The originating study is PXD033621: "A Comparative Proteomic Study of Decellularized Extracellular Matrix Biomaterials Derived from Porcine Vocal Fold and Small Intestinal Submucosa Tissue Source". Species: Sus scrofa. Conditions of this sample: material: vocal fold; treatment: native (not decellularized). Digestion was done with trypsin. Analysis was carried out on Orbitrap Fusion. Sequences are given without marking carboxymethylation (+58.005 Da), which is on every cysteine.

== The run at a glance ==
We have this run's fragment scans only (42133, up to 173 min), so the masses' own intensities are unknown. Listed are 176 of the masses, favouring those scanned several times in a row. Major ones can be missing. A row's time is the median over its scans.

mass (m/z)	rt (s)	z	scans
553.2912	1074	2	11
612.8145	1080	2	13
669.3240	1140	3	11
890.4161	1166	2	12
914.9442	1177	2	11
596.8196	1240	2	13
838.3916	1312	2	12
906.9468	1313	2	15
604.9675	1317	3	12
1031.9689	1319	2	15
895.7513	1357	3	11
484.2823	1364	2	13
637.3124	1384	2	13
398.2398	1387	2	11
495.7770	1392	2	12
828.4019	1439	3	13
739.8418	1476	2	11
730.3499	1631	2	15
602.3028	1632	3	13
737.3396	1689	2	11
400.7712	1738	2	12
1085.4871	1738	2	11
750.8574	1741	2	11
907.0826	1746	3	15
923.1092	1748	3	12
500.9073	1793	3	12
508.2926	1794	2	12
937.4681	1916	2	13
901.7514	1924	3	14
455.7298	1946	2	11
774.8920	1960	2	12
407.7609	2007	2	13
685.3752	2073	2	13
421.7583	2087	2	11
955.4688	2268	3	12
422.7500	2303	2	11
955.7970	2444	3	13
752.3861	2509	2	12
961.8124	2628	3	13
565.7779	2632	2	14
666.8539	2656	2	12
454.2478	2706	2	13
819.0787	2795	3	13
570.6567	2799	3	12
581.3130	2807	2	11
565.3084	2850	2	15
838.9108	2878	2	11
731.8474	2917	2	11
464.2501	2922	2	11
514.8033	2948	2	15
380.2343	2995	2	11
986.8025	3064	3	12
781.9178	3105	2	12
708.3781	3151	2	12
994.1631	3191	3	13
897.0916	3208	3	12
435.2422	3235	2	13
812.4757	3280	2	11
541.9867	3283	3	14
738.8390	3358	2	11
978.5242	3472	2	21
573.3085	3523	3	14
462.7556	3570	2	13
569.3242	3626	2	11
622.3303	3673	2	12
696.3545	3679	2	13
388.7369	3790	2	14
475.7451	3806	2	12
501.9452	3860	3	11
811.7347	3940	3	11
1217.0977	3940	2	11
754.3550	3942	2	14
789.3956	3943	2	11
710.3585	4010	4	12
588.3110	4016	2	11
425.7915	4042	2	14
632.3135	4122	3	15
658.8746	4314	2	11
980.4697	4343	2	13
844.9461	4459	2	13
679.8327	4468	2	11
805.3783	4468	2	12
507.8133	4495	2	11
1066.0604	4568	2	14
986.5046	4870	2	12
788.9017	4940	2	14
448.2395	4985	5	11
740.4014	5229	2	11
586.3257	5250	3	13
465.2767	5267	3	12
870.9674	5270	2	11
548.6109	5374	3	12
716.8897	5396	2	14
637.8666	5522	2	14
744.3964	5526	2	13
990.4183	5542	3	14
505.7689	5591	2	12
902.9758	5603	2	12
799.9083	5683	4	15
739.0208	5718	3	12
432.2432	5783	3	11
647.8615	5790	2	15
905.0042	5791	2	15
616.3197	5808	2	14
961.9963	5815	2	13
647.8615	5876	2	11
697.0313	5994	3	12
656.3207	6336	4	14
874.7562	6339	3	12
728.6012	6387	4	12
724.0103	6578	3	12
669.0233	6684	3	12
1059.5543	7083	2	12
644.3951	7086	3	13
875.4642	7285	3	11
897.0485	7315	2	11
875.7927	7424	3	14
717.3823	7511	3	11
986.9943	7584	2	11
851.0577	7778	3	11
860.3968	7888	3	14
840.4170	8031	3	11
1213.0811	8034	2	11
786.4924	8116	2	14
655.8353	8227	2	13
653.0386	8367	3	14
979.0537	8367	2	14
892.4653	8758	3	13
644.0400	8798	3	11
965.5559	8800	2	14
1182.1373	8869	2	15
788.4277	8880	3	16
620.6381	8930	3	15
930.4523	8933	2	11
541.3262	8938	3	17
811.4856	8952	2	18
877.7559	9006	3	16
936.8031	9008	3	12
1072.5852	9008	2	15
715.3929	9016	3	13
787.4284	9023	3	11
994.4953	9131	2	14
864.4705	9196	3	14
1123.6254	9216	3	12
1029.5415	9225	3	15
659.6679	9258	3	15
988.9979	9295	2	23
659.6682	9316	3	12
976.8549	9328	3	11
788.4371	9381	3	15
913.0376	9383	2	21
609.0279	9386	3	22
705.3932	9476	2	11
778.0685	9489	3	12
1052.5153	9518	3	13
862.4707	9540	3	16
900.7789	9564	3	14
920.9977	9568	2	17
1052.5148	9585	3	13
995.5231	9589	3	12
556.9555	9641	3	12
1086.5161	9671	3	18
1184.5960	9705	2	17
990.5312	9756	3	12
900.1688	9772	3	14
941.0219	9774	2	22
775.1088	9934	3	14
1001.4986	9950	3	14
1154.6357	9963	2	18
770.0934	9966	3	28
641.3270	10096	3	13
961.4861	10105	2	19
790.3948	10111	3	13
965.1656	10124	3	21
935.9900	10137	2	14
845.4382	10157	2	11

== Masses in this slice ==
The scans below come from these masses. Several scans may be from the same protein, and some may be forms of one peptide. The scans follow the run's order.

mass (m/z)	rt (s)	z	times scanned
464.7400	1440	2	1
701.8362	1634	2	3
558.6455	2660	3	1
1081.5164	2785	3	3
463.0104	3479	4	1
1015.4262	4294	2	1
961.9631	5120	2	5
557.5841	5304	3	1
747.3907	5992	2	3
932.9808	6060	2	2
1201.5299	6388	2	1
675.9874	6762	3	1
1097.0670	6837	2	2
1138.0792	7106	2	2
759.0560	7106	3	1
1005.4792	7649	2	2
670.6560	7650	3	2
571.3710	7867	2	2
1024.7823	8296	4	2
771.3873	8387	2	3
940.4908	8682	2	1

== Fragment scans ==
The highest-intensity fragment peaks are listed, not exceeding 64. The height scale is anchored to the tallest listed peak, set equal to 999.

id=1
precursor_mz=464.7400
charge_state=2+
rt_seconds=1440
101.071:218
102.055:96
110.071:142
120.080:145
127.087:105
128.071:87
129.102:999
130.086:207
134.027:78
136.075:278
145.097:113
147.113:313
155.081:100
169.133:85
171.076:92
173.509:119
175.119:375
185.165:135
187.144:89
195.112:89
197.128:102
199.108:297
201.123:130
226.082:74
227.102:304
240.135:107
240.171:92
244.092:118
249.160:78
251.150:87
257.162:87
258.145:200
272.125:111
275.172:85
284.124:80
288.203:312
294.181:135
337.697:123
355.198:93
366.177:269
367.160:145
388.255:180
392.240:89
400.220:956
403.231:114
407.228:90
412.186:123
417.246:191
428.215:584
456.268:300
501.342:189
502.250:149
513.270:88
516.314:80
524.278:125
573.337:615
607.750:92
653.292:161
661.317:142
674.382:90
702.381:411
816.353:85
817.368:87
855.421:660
Ion assignments: nothing assigned
Suggested sequence: no confident match

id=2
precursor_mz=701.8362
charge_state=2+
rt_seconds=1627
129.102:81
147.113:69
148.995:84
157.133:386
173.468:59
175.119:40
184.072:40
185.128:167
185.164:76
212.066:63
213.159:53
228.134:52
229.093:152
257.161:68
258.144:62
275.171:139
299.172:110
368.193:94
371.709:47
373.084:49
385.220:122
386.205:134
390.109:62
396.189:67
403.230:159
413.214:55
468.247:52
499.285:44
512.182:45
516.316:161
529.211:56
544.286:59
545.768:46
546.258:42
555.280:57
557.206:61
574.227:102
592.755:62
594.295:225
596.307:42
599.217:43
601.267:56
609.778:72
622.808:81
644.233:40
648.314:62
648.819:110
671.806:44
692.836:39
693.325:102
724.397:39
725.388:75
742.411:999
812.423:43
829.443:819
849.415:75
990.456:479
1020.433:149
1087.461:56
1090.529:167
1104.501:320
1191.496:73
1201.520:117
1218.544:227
Ion assignments:
  147.113 y1+
  275.171 y2+
  403.230 y3+
  516.316 y4+
  742.411 y6+
  371.709 y6++
  829.443 y7+
  990.456 y8+
  1104.501 y9+
  1218.544 y10+
  609.778 y10++
  185.128 b2+
  299.172 b3+
  413.214 b4+
  574.227 b5+
  129.102 y1-H2O+
  257.161 y2-H2O+
  258.144 y2-NH3+
  385.220 y3-H2O+
  386.205 y3-NH3+
  499.285 y4-NH3+
  724.397 y6-H2O+
  725.388 y6-NH3+
  812.423 y7-NH3+
  1201.520 y10-NH3+
  601.267 y10-NH3++
  396.189 b4-NH3+
  557.206 b5-NH3+
  644.233 b6-NH3+
  157.133 a2+
  692.836 parent-H2O++
  693.325 parent-NH3++
  228.134 internal LN
  229.093 internal NN
  390.109 internal NNC
  468.247 internal PELQ
  596.307 internal PELQQ
Suggested sequence: ALNNCSPELQQK [near certain]
Source protein: Carbonyl reductase (NADPH) (CBR1, A0A8D0RR89)

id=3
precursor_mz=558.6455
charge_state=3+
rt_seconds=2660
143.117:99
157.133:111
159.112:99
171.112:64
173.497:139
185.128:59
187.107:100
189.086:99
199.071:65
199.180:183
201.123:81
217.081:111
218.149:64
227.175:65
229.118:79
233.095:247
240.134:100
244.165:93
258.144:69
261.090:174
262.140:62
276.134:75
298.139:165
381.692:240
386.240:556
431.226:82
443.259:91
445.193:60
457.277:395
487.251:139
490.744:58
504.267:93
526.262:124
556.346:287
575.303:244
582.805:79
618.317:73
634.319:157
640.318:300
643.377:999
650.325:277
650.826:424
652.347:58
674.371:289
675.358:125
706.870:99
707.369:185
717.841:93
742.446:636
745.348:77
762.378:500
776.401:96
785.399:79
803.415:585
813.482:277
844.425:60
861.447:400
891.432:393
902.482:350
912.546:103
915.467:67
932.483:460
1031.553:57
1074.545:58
Ion assignments:
  218.149 y2+
  386.240 y4+
  457.277 y5+
  556.346 y6+
  643.377 y7+
  742.446 y8+
  813.482 y9+
  912.546 y10+
  487.251 b4+
  634.319 b5+
  762.378 b6+
  381.692 b6++
  861.447 b7+
  431.226 b7++
  932.483 b8+
  1031.553 b9+
  201.123 y2-NH3+
  745.348 b6-NH3+
  844.425 b7-NH3+
  143.117 internal VA-CO
  159.112 internal VS-CO
  171.112 internal VA
  187.107 internal VS
  240.134 internal APA
  258.144 internal AVS
  276.134 internal QF
Suggested sequence: KTEQFQVAVSVAPAAK [near certain]
Source protein: Inter-alpha-trypsin inhibitor heavy chain H4 (ITIH4, P79263)

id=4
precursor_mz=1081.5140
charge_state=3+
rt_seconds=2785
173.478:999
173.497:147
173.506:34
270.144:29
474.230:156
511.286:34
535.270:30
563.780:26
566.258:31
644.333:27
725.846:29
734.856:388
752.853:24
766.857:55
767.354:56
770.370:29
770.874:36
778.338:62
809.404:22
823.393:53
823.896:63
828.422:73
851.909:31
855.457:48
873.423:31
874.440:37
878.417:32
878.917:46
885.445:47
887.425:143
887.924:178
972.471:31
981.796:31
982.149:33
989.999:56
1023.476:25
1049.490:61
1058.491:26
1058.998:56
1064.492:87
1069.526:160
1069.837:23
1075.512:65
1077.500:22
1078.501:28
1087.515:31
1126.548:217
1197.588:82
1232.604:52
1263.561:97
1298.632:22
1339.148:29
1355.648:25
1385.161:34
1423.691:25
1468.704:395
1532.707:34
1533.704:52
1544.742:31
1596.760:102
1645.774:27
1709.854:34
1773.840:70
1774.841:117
Ion assignments: nothing assigned
Suggested sequence: not identified

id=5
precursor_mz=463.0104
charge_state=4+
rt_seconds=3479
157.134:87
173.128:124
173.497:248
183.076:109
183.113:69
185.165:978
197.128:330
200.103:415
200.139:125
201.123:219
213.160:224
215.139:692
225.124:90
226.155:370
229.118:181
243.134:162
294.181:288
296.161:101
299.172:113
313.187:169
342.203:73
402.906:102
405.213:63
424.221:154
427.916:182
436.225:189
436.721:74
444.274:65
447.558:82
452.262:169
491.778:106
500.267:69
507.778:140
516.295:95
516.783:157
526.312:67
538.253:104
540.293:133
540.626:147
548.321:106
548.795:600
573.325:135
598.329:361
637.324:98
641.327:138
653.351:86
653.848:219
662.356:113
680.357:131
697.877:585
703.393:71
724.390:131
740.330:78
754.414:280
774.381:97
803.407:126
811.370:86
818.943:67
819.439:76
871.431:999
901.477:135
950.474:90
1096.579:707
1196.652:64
Ion assignments:
  294.181 y2+
  538.253 y4+
  637.324 y5+
  774.381 y6+
  871.431 y7+
  436.225 y7++
  500.267 y8++
  1096.579 y9+
  548.795 y9++
  598.329 y10++
  662.356 y11++
  697.877 y12++
  754.414 y13++
  818.943 y14++
  213.160 b2+
  342.203 b3+
  405.213 y3-H2O+
  653.351 y11-H2O++
  653.848 y11-NH3++
  185.165 a2+
  197.128 internal VP
  200.103 internal AQ
  201.123 internal VE-CO
  215.139 internal EI-CO
  225.124 internal EI-H2O
  226.155 internal PK
  229.118 internal VE
  243.134 internal EI
  299.172 internal AQV
  313.187 internal IAQ
  819.439 y14++ iso1
Suggested sequence: LVEIAQVPKPHVDEFK [near certain]
Source protein: UTP--glucose-1-phosphate uridylyltransferase (UGP2, P79303)

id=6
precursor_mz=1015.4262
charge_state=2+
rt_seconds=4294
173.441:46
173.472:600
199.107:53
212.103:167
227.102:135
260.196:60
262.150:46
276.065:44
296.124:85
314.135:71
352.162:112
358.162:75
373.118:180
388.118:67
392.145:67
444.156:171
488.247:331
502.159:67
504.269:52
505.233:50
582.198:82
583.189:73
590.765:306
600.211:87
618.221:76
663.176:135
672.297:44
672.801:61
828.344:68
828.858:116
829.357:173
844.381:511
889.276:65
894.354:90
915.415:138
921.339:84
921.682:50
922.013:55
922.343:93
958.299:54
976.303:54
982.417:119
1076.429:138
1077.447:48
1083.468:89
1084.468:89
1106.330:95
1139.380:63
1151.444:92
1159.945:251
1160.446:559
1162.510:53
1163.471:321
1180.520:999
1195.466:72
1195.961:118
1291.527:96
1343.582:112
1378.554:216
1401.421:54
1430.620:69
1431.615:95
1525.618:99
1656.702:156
Ion assignments:
  262.150 y2+
  488.247 y4+
  844.381 y8+
  915.415 y9+
  1076.429 y10+
  1163.471 y11+
  1291.527 y12+
  1378.554 y13+
  1525.618 y14+
  358.162 b3+
  505.233 b4+
  672.297 y6-H2O+
  828.344 y15-NH3++
  296.124 internal PES-H2O
  314.135 internal PES
  392.145 internal DEF
Suggested sequence: LDEFFSQSCAPGSDPESR [near certain]
Source protein: Inhibitor of carbonic anhydrase (INHCA, Q29545)

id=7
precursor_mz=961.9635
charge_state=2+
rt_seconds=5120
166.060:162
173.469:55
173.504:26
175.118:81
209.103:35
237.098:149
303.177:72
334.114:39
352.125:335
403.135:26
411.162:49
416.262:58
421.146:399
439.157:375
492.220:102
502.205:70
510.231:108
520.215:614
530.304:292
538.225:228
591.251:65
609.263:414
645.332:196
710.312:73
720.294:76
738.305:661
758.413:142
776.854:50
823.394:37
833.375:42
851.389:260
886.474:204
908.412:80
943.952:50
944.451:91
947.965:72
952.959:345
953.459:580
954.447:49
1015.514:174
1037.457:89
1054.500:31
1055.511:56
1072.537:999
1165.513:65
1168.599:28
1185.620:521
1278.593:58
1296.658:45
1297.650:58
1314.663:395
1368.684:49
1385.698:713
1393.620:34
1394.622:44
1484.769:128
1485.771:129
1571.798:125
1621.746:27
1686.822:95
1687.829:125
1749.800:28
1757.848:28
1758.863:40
Ion assignments: nothing assigned
Suggested sequence: not identified

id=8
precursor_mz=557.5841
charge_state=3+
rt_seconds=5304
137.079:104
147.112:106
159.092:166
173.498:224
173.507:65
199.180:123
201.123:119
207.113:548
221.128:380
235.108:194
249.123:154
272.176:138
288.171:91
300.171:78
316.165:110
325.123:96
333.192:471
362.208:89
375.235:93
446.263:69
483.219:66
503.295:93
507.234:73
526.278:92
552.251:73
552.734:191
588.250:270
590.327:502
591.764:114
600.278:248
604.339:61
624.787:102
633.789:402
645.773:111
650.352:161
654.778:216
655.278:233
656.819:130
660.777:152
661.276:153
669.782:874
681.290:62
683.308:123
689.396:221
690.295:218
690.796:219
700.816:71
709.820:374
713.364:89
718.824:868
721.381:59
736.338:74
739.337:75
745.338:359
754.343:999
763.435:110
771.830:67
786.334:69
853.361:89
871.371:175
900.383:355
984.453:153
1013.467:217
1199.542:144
Ion assignments: nothing assigned
Suggested sequence: none found

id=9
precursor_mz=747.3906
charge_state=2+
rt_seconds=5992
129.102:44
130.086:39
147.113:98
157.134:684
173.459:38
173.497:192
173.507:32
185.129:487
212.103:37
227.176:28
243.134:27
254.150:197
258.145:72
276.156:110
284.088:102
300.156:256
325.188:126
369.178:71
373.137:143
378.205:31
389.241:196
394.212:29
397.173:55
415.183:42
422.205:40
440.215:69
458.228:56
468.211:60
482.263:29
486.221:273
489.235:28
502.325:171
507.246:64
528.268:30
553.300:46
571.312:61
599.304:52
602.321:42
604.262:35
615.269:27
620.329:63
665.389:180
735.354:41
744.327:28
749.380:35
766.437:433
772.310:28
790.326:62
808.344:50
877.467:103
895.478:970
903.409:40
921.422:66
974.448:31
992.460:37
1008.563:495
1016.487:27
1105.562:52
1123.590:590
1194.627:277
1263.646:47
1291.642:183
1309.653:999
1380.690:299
Ion assignments: nothing assigned
Suggested sequence: no confident match

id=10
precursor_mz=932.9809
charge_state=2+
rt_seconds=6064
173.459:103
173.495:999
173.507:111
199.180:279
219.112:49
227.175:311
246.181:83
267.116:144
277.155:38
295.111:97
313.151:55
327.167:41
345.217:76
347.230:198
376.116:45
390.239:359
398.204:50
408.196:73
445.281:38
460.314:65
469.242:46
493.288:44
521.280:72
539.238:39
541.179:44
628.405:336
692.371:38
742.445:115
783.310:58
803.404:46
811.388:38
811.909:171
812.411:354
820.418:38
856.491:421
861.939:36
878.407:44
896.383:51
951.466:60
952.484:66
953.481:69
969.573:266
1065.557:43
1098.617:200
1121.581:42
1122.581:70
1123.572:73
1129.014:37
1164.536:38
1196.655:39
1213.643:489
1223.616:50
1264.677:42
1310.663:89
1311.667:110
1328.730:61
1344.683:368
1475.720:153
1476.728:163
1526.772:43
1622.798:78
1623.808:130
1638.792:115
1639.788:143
Ion assignments:
  246.181 y2+
  347.230 y3+
  460.314 y4+
  628.405 y6+
  742.445 y7+
  856.491 y8+
  969.573 y9+
  1098.617 y10+
  1213.643 y11+
  1344.683 y12+
  1475.720 y13+
  1638.792 y14+
  227.175 b2+
  390.239 b3+
  521.280 b4+
  896.383 b7+
  811.388 y14-NH3++
  199.180 a2+
  493.288 a4+
  267.116 internal YM-CO
  277.155 internal LY
  295.111 internal YM
  376.116 internal MDE
  408.196 internal LYM
  539.238 internal LYMM
  541.179 internal YMMD
  1476.728 y13+ iso1
  1639.788 y14+ iso1
Suggested sequence: ILYMMDEINNPALTVK [near certain]
Source protein: Cytochrome c oxidase subunit 2 (MT-CO2, P50667)

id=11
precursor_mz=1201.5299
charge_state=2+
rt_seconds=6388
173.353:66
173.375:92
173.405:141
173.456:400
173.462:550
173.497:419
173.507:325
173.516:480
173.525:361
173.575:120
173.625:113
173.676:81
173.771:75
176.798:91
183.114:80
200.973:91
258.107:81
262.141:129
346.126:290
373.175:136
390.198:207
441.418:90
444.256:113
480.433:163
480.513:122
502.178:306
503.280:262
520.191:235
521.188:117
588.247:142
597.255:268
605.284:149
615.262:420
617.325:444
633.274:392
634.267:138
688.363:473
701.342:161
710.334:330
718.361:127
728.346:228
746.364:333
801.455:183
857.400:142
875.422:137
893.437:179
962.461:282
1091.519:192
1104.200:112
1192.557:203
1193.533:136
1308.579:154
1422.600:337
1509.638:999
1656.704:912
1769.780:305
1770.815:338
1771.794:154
Ion assignments:
  262.141 y2+
  390.198 y3+
  503.280 y4+
  617.325 y5+
  688.363 y6+
  801.455 y7+
  962.461 y8+
  1091.519 y9+
  1192.557 y10+
  1422.600 y12+
  1509.638 y13+
  1656.704 y14+
  1769.780 y15+
  520.191 b5+
  633.274 b6+
  746.364 b7+
  893.437 b8+
  373.175 y3-NH3+
  258.107 b3-H2O+
  502.178 b5-H2O+
  615.262 b6-H2O+
  728.346 b7-H2O+
  875.422 b8-H2O+
  718.361 a7+
  346.126 internal TED
Suggested sequence: SSTEDLLFSDDTECLANLQDK [near certain]
Source protein: Inhibitor of carbonic anhydrase (INHCA, Q29545)

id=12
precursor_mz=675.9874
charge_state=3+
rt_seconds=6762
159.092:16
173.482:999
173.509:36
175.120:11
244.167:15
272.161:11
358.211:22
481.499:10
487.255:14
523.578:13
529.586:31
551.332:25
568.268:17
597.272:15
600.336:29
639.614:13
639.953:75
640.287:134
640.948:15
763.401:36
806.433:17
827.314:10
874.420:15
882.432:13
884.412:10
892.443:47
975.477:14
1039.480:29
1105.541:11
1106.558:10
Ion assignments:
  244.167 y2+
  358.211 y3+
  487.255 y4+
  600.336 y5+
  763.401 y6+
  892.443 y7+
  1039.480 y8+
  272.161 b3+
  975.477 y8-CH4SO+
  568.268 y9-NH3++
  159.092 immonium W
Suggested sequence: GITWGEETLM(+15.99)EYLENPK [very likely]
Source protein: Cytochrome c (CYCS, P62895)

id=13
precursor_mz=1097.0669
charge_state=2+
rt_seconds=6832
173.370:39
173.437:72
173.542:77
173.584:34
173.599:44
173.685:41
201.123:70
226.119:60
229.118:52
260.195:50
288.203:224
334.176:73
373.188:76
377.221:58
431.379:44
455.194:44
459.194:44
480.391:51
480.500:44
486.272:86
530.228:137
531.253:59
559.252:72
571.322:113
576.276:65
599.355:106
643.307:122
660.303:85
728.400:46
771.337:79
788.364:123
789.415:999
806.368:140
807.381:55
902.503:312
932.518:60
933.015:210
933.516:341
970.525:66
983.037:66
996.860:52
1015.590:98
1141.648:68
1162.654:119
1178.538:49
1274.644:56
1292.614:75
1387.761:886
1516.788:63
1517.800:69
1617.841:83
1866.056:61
Ion assignments:
  260.195 y2+
  789.415 y7+
  902.503 y8+
  1015.590 y9+
  1162.654 y10+
  1387.761 y12+
  1516.788 y13+
  1617.841 y14+
  334.176 b3+
  576.276 b6+
  806.368 b8+
  1178.538 b11+
  559.252 b6-NH3+
  660.303 b7-NH3+
  788.364 b8-H2O+
  226.119 internal PQ
  373.188 internal PQF
  486.272 internal PQFI
  530.228 internal PSCIA
  599.355 internal PQFII
  643.307 internal PSCIAI
  1517.800 y13+ iso1
Suggested sequence: LGYAGNTEPQFIIPSCIAIK [very likely]
Source protein: Actin related protein 3 (A0A8D1QE84)

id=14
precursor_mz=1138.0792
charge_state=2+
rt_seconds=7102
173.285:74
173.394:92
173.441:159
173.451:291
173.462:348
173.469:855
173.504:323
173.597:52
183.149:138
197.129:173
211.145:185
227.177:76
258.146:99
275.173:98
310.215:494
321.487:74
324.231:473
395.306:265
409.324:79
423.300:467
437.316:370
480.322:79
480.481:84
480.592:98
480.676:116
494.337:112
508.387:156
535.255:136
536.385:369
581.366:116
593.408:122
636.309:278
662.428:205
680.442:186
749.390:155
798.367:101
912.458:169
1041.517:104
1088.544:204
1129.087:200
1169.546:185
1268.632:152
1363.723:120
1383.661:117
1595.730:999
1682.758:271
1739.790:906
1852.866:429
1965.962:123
Ion assignments:
  275.173 y2+
  535.255 y4+
  636.309 y5+
  749.390 y6+
  912.458 y7+
  1041.517 y8+
  1169.546 y9+
  1268.632 y10+
  1383.661 y11+
  1595.730 y13+
  798.367 y13++
  1682.758 y14+
  1739.790 y15+
  1852.866 y16+
  1965.962 y17+
  1088.544 y19++
  197.129 b2+
  310.215 b3+
  423.300 b4+
  536.385 b5+
  593.408 b6+
  680.442 b7+
  1363.723 b13+
  258.146 y2-NH3+
  662.428 b7-H2O+
  395.306 a4+
  508.387 a5+
  1129.087 parent-H2O++
  183.149 internal PL-CO
  211.145 internal PL
  227.177 internal LI
  324.231 internal PLI
  437.316 internal PLIL
  494.337 internal PLILG
  581.366 internal PLILGS
Suggested sequence: VPLILGSPDDVQEYLTCVQK [near certain]
Source protein: Fructose-1,6-bisphosphatase isozyme 2 (FBP2, A0A287AY74)

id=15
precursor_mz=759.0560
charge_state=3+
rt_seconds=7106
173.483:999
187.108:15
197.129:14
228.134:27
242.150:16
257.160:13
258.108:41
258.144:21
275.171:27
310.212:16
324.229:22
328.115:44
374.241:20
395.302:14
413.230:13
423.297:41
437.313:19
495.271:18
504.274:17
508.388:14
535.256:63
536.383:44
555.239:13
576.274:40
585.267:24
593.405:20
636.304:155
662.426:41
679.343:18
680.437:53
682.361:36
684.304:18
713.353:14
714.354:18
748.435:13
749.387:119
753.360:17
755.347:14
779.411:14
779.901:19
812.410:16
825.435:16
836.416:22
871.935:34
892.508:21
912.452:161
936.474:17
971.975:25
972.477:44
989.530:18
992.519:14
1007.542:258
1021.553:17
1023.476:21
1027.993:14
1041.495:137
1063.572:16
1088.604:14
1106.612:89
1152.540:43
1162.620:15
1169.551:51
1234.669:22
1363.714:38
Same neutral mass as scan 14, in a different charge state and at about the same time. The peaks in common include that scan's b13+, y2+, y4+, y5+, y6+, y7+, y8+ and y9+.
Ion assignments:
  275.171 y2+
  374.241 y3+
  535.256 y4+
  636.304 y5+
  749.387 y6+
  912.452 y7+
  1041.495 y8+
  1169.551 y9+
  197.129 b2+
  310.212 b3+
  423.297 b4+
  536.383 b5+
  593.405 b6+
  680.437 b7+
  892.508 b9+
  1007.542 b10+
  1106.612 b11+
  1234.669 b12+
  1363.714 b13+
  257.160 y2-H2O+
  258.144 y2-NH3+
  1023.476 y8-H2O+
  576.274 y9-H2O++
  662.426 b7-H2O+
  989.530 b10-H2O+
  1088.604 b11-H2O+
  395.302 a4+
  508.388 a5+
  228.134 internal VQ
  258.108 internal QE
  324.229 internal PLI
  328.115 internal PDD
  437.313 internal PLIL
  555.239 internal PDDVQ
Suggested sequence: VPLILGSPDDVQEYLTCVQK [near certain]
Source protein: Fructose-1,6-bisphosphatase isozyme 2 (FBP2, A0A287AY74)

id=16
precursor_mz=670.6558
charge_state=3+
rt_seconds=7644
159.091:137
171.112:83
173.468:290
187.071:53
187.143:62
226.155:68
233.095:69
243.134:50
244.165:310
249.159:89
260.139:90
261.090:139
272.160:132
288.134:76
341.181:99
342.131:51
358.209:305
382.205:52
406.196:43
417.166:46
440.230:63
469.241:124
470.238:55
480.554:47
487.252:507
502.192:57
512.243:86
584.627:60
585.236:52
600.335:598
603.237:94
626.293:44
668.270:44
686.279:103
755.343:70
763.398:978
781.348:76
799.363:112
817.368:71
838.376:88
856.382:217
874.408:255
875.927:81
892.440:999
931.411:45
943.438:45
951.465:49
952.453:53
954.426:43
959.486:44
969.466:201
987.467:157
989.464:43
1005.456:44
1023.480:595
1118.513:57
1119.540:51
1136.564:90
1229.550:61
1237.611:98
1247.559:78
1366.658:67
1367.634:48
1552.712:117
Against scan 12, the neutral mass is about 15.99 Da lighter. The peaks in common include that scan's b3+, y2+, y3+, y4+, y5+, y6+ and y7+. Moved by the same mass: that scan's y8+ to 1023.480.
Ion assignments:
  244.165 y2+
  358.209 y3+
  487.252 y4+
  600.335 y5+
  763.398 y6+
  382.205 y6++
  892.440 y7+
  1023.480 y8+
  512.243 y8++
  1136.564 y9+
  1237.611 y10+
  1366.658 y11+
  1552.712 y13+
  171.112 b2+
  272.160 b3+
  987.467 b9+
  1118.513 b10+
  1247.559 b11+
  226.155 y2-H2O+
  341.181 y3-NH3+
  469.241 y4-H2O+
  1119.540 y9-NH3+
  440.230 b4-H2O+
  626.293 b6-H2O+
  755.343 b7-H2O+
  856.382 b8-H2O+
  969.466 b9-H2O+
  1229.550 b11-H2O+
  959.486 a9+
  187.071 internal GE
  233.095 internal ME-CO
  243.134 internal LE
  260.139 internal TW-CO
  261.090 internal ME
  288.134 internal TW
  406.196 internal EYL
  502.192 internal WGEE
  159.091 immonium W
Suggested sequence: GITWGEETLMEYLENPK [near certain]
Source protein: Cytochrome c (CYCS, P62895)

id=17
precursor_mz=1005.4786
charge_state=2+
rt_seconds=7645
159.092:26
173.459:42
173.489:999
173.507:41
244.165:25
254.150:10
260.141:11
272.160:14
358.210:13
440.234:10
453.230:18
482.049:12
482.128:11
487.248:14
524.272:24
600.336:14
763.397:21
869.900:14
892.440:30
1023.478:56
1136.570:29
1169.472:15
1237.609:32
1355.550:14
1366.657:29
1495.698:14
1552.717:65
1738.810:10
Same neutral mass as scan 16, in a different charge state and at about the same time. Shared peaks include that scan's y5+, y6+, y7+, y8+, y9+, y10+, y11+ and y13+.
Ion assignments:
  244.165 y2+
  358.210 y3+
  487.248 y4+
  600.336 y5+
  763.397 y6+
  892.440 y7+
  1023.478 y8+
  1136.570 y9+
  1237.609 y10+
  1366.657 y11+
  1495.698 y12+
  1552.717 y13+
  1738.810 y14+
  869.900 y14++
  272.160 b3+
  254.150 b3-H2O+
  440.234 b4-H2O+
  159.092 immonium W
Suggested sequence: GITWGEETLMEYLENPK [near certain]
Source protein: Cytochrome c (CYCS, P62895)

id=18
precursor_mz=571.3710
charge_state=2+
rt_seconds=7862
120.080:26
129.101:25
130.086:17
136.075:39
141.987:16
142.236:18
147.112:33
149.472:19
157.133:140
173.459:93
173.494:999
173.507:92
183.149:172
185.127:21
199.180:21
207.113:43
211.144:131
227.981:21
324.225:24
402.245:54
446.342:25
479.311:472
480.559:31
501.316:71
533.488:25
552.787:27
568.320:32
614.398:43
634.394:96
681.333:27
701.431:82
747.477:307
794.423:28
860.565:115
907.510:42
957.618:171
Ion assignments:
  147.112 y1+
  634.394 y5+
  747.477 y6+
  860.565 y7+
  957.618 y8+
  479.311 y8++
  185.127 b2+
  129.101 y1-H2O+
  130.086 y1-NH3+
  157.133 a2+
  120.080 immonium F
Suggested sequence: ALPLLFNLLK [near certain]
Source protein: NLR family member X1 (NLRX1, A0A4X1SEV9)

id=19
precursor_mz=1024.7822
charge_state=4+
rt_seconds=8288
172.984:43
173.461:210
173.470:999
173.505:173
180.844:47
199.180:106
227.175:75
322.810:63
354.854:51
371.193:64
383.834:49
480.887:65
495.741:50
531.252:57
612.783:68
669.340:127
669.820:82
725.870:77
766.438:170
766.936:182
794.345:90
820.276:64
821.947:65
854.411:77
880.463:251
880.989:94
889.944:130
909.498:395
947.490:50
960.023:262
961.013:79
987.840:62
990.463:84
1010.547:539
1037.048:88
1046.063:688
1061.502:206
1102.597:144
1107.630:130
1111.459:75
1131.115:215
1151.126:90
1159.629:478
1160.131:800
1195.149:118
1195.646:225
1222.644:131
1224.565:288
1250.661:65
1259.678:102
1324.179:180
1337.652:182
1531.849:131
Ion assignments:
  880.463 y7+
  1107.630 y9+
  1222.644 y10+
  1531.849 y13+
  766.438 y13++
  880.989 y15++
  909.498 y16++
  960.023 y17++
  1010.547 y18++
  1046.063 y19++
  1102.597 y20++
  1131.115 y21++
  1159.629 y22++
  1195.149 y23++
  227.175 b2+
  794.345 b6+
  990.463 b8+
  1061.502 b9+
  1224.565 b10+
  1337.652 b11+
  821.947 y14-NH3++
  1037.048 y19-H2O++
  1151.126 y22-NH3++
  1250.661 y24-NH3++
  199.180 a2+
  371.193 internal IEQ
  766.936 y13++ iso1
  1160.131 y22++ iso1
  1195.646 y23++ iso1
Suggested sequence: LLYECNPVAYIIEQAGGLATTGTQPVLDVKPETIHQR [near certain]
Source protein: Fructose-1,6-bisphosphatase isozyme 2 (FBP2, A0A287AY74)

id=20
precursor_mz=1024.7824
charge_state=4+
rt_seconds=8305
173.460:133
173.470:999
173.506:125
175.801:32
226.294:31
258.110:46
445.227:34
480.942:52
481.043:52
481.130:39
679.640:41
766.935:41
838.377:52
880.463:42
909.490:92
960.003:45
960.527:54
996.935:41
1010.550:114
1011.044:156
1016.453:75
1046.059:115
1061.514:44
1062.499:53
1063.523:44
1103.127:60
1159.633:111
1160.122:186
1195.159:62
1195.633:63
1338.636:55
Same precursor as scan 19 and at about the same time. Shared peaks include that scan's b9+, y7+, y16++, y17++, y18++, y19++, y22++ and y23++.
Ion assignments:
  880.463 y7+
  909.490 y16++
  960.003 y17++
  1010.550 y18++
  1046.059 y19++
  1159.633 y22++
  1195.159 y23++
  1061.514 b9+
  1011.044 y18++ iso1
Suggested sequence: LLYECNPVAYIIEQAGGLATTGTQPVLDVKPETIHQR [toss-up]
Source protein: Fructose-1,6-bisphosphatase isozyme 2 (FBP2, A0A287AY74), if the peptide is right

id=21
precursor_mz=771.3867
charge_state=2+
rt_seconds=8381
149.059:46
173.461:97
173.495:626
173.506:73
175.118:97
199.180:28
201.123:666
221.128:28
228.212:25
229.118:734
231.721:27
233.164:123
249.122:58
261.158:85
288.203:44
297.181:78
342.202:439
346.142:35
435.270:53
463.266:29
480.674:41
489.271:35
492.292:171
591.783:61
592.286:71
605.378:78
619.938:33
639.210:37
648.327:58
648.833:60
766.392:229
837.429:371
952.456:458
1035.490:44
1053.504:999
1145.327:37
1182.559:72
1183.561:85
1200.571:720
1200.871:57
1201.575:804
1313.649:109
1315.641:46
Ion assignments:
  175.118 y1+
  288.203 y2+
  435.270 y3+
  492.292 y4+
  605.378 y5+
  766.392 y6+
  837.429 y7+
  952.456 y8+
  1053.504 y9+
  1200.571 y10+
  1313.649 y11+
  229.118 b2+
  342.202 b3+
  489.271 b4+
  1035.490 y9-H2O+
  1182.559 y10-H2O+
  591.783 y10-H2O++
  648.327 y11-H2O++
  201.123 a2+
  221.128 internal FT-CO
  233.164 internal LF-CO
  249.122 internal FT
  261.158 internal LF
  346.142 internal ACL
  592.286 y10-H2O++ iso1
  648.833 y11-H2O++ iso1
  1183.561 y10-H2O+ iso1
  1201.575 y10+ iso1
Suggested sequence: DLLFTDACLGFLR [near certain]
Source protein: Inhibitor of carbonic anhydrase (INHCA, Q29545)

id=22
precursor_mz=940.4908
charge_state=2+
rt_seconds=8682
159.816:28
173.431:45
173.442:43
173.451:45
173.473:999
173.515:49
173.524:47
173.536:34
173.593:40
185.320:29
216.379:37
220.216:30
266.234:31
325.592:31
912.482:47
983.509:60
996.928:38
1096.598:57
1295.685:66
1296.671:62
Ion assignments:
  912.482 y7+
  983.509 y8+
  1096.598 y9+
  1295.685 y11+
Suggested sequence: VSPDSVAQLAFQMAFLR [very likely]
Source protein: Carnitine O-palmitoyltransferase 2, mitochondrial (A0A8D1I9E8)

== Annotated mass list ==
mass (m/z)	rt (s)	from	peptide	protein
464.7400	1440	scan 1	unknown	-
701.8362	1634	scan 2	ALNNCSPELQQK	CBR1
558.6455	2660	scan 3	KTEQFQVAVSVAPAAK	ITIH4
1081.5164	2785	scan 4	unknown	-
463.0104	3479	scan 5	LVEIAQVPKPHVDEFK	UGP2
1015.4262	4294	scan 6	LDEFFSQSCAPGSDPESR	INHCA
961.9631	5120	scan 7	unknown	-
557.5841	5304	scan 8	unknown	-
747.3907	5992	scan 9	unknown	-
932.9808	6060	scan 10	ILYMMDEINNPALTVK	MT-CO2
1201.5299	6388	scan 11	SSTEDLLFSDDTECLANLQDK	INHCA
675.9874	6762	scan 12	GITWGEETLM(+15.99)EYLENPK	CYCS
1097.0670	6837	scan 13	LGYAGNTEPQFIIPSCIAIK	Actin related protein 3 (A0A8D1QE84)
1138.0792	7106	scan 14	VPLILGSPDDVQEYLTCVQK	FBP2
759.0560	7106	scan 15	VPLILGSPDDVQEYLTCVQK	FBP2
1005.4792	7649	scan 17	GITWGEETLMEYLENPK	CYCS
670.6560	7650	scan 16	GITWGEETLMEYLENPK	CYCS
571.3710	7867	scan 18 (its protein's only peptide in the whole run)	ALPLLFNLLK	NLRX1 (rests on one peptide)
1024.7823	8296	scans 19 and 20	LLYECNPVAYIIEQAGGLATTGTQPVLDVKPETIHQR	FBP2
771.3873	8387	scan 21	DLLFTDACLGFLR	INHCA
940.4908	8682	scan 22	VSPDSVAQLAFQMAFLR	Carnitine O-palmitoyltransferase 2, mitochondrial (A0A8D1I9E8)

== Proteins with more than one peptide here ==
- Scans 6, 11 and 21: 3 peptides of Inhibitor of carbonic anhydrase (INHCA, Q29545). These scans cover residues 311-323, 498-515 and 649-669 of its 704 residues.
- Scans 14, 15 and 19: 2 peptides of Fructose-1,6-bisphosphatase isozyme 2 (FBP2, A0A287AY74). These scans cover residues 278-334 of its 344 residues. Scan 20 may belong here too.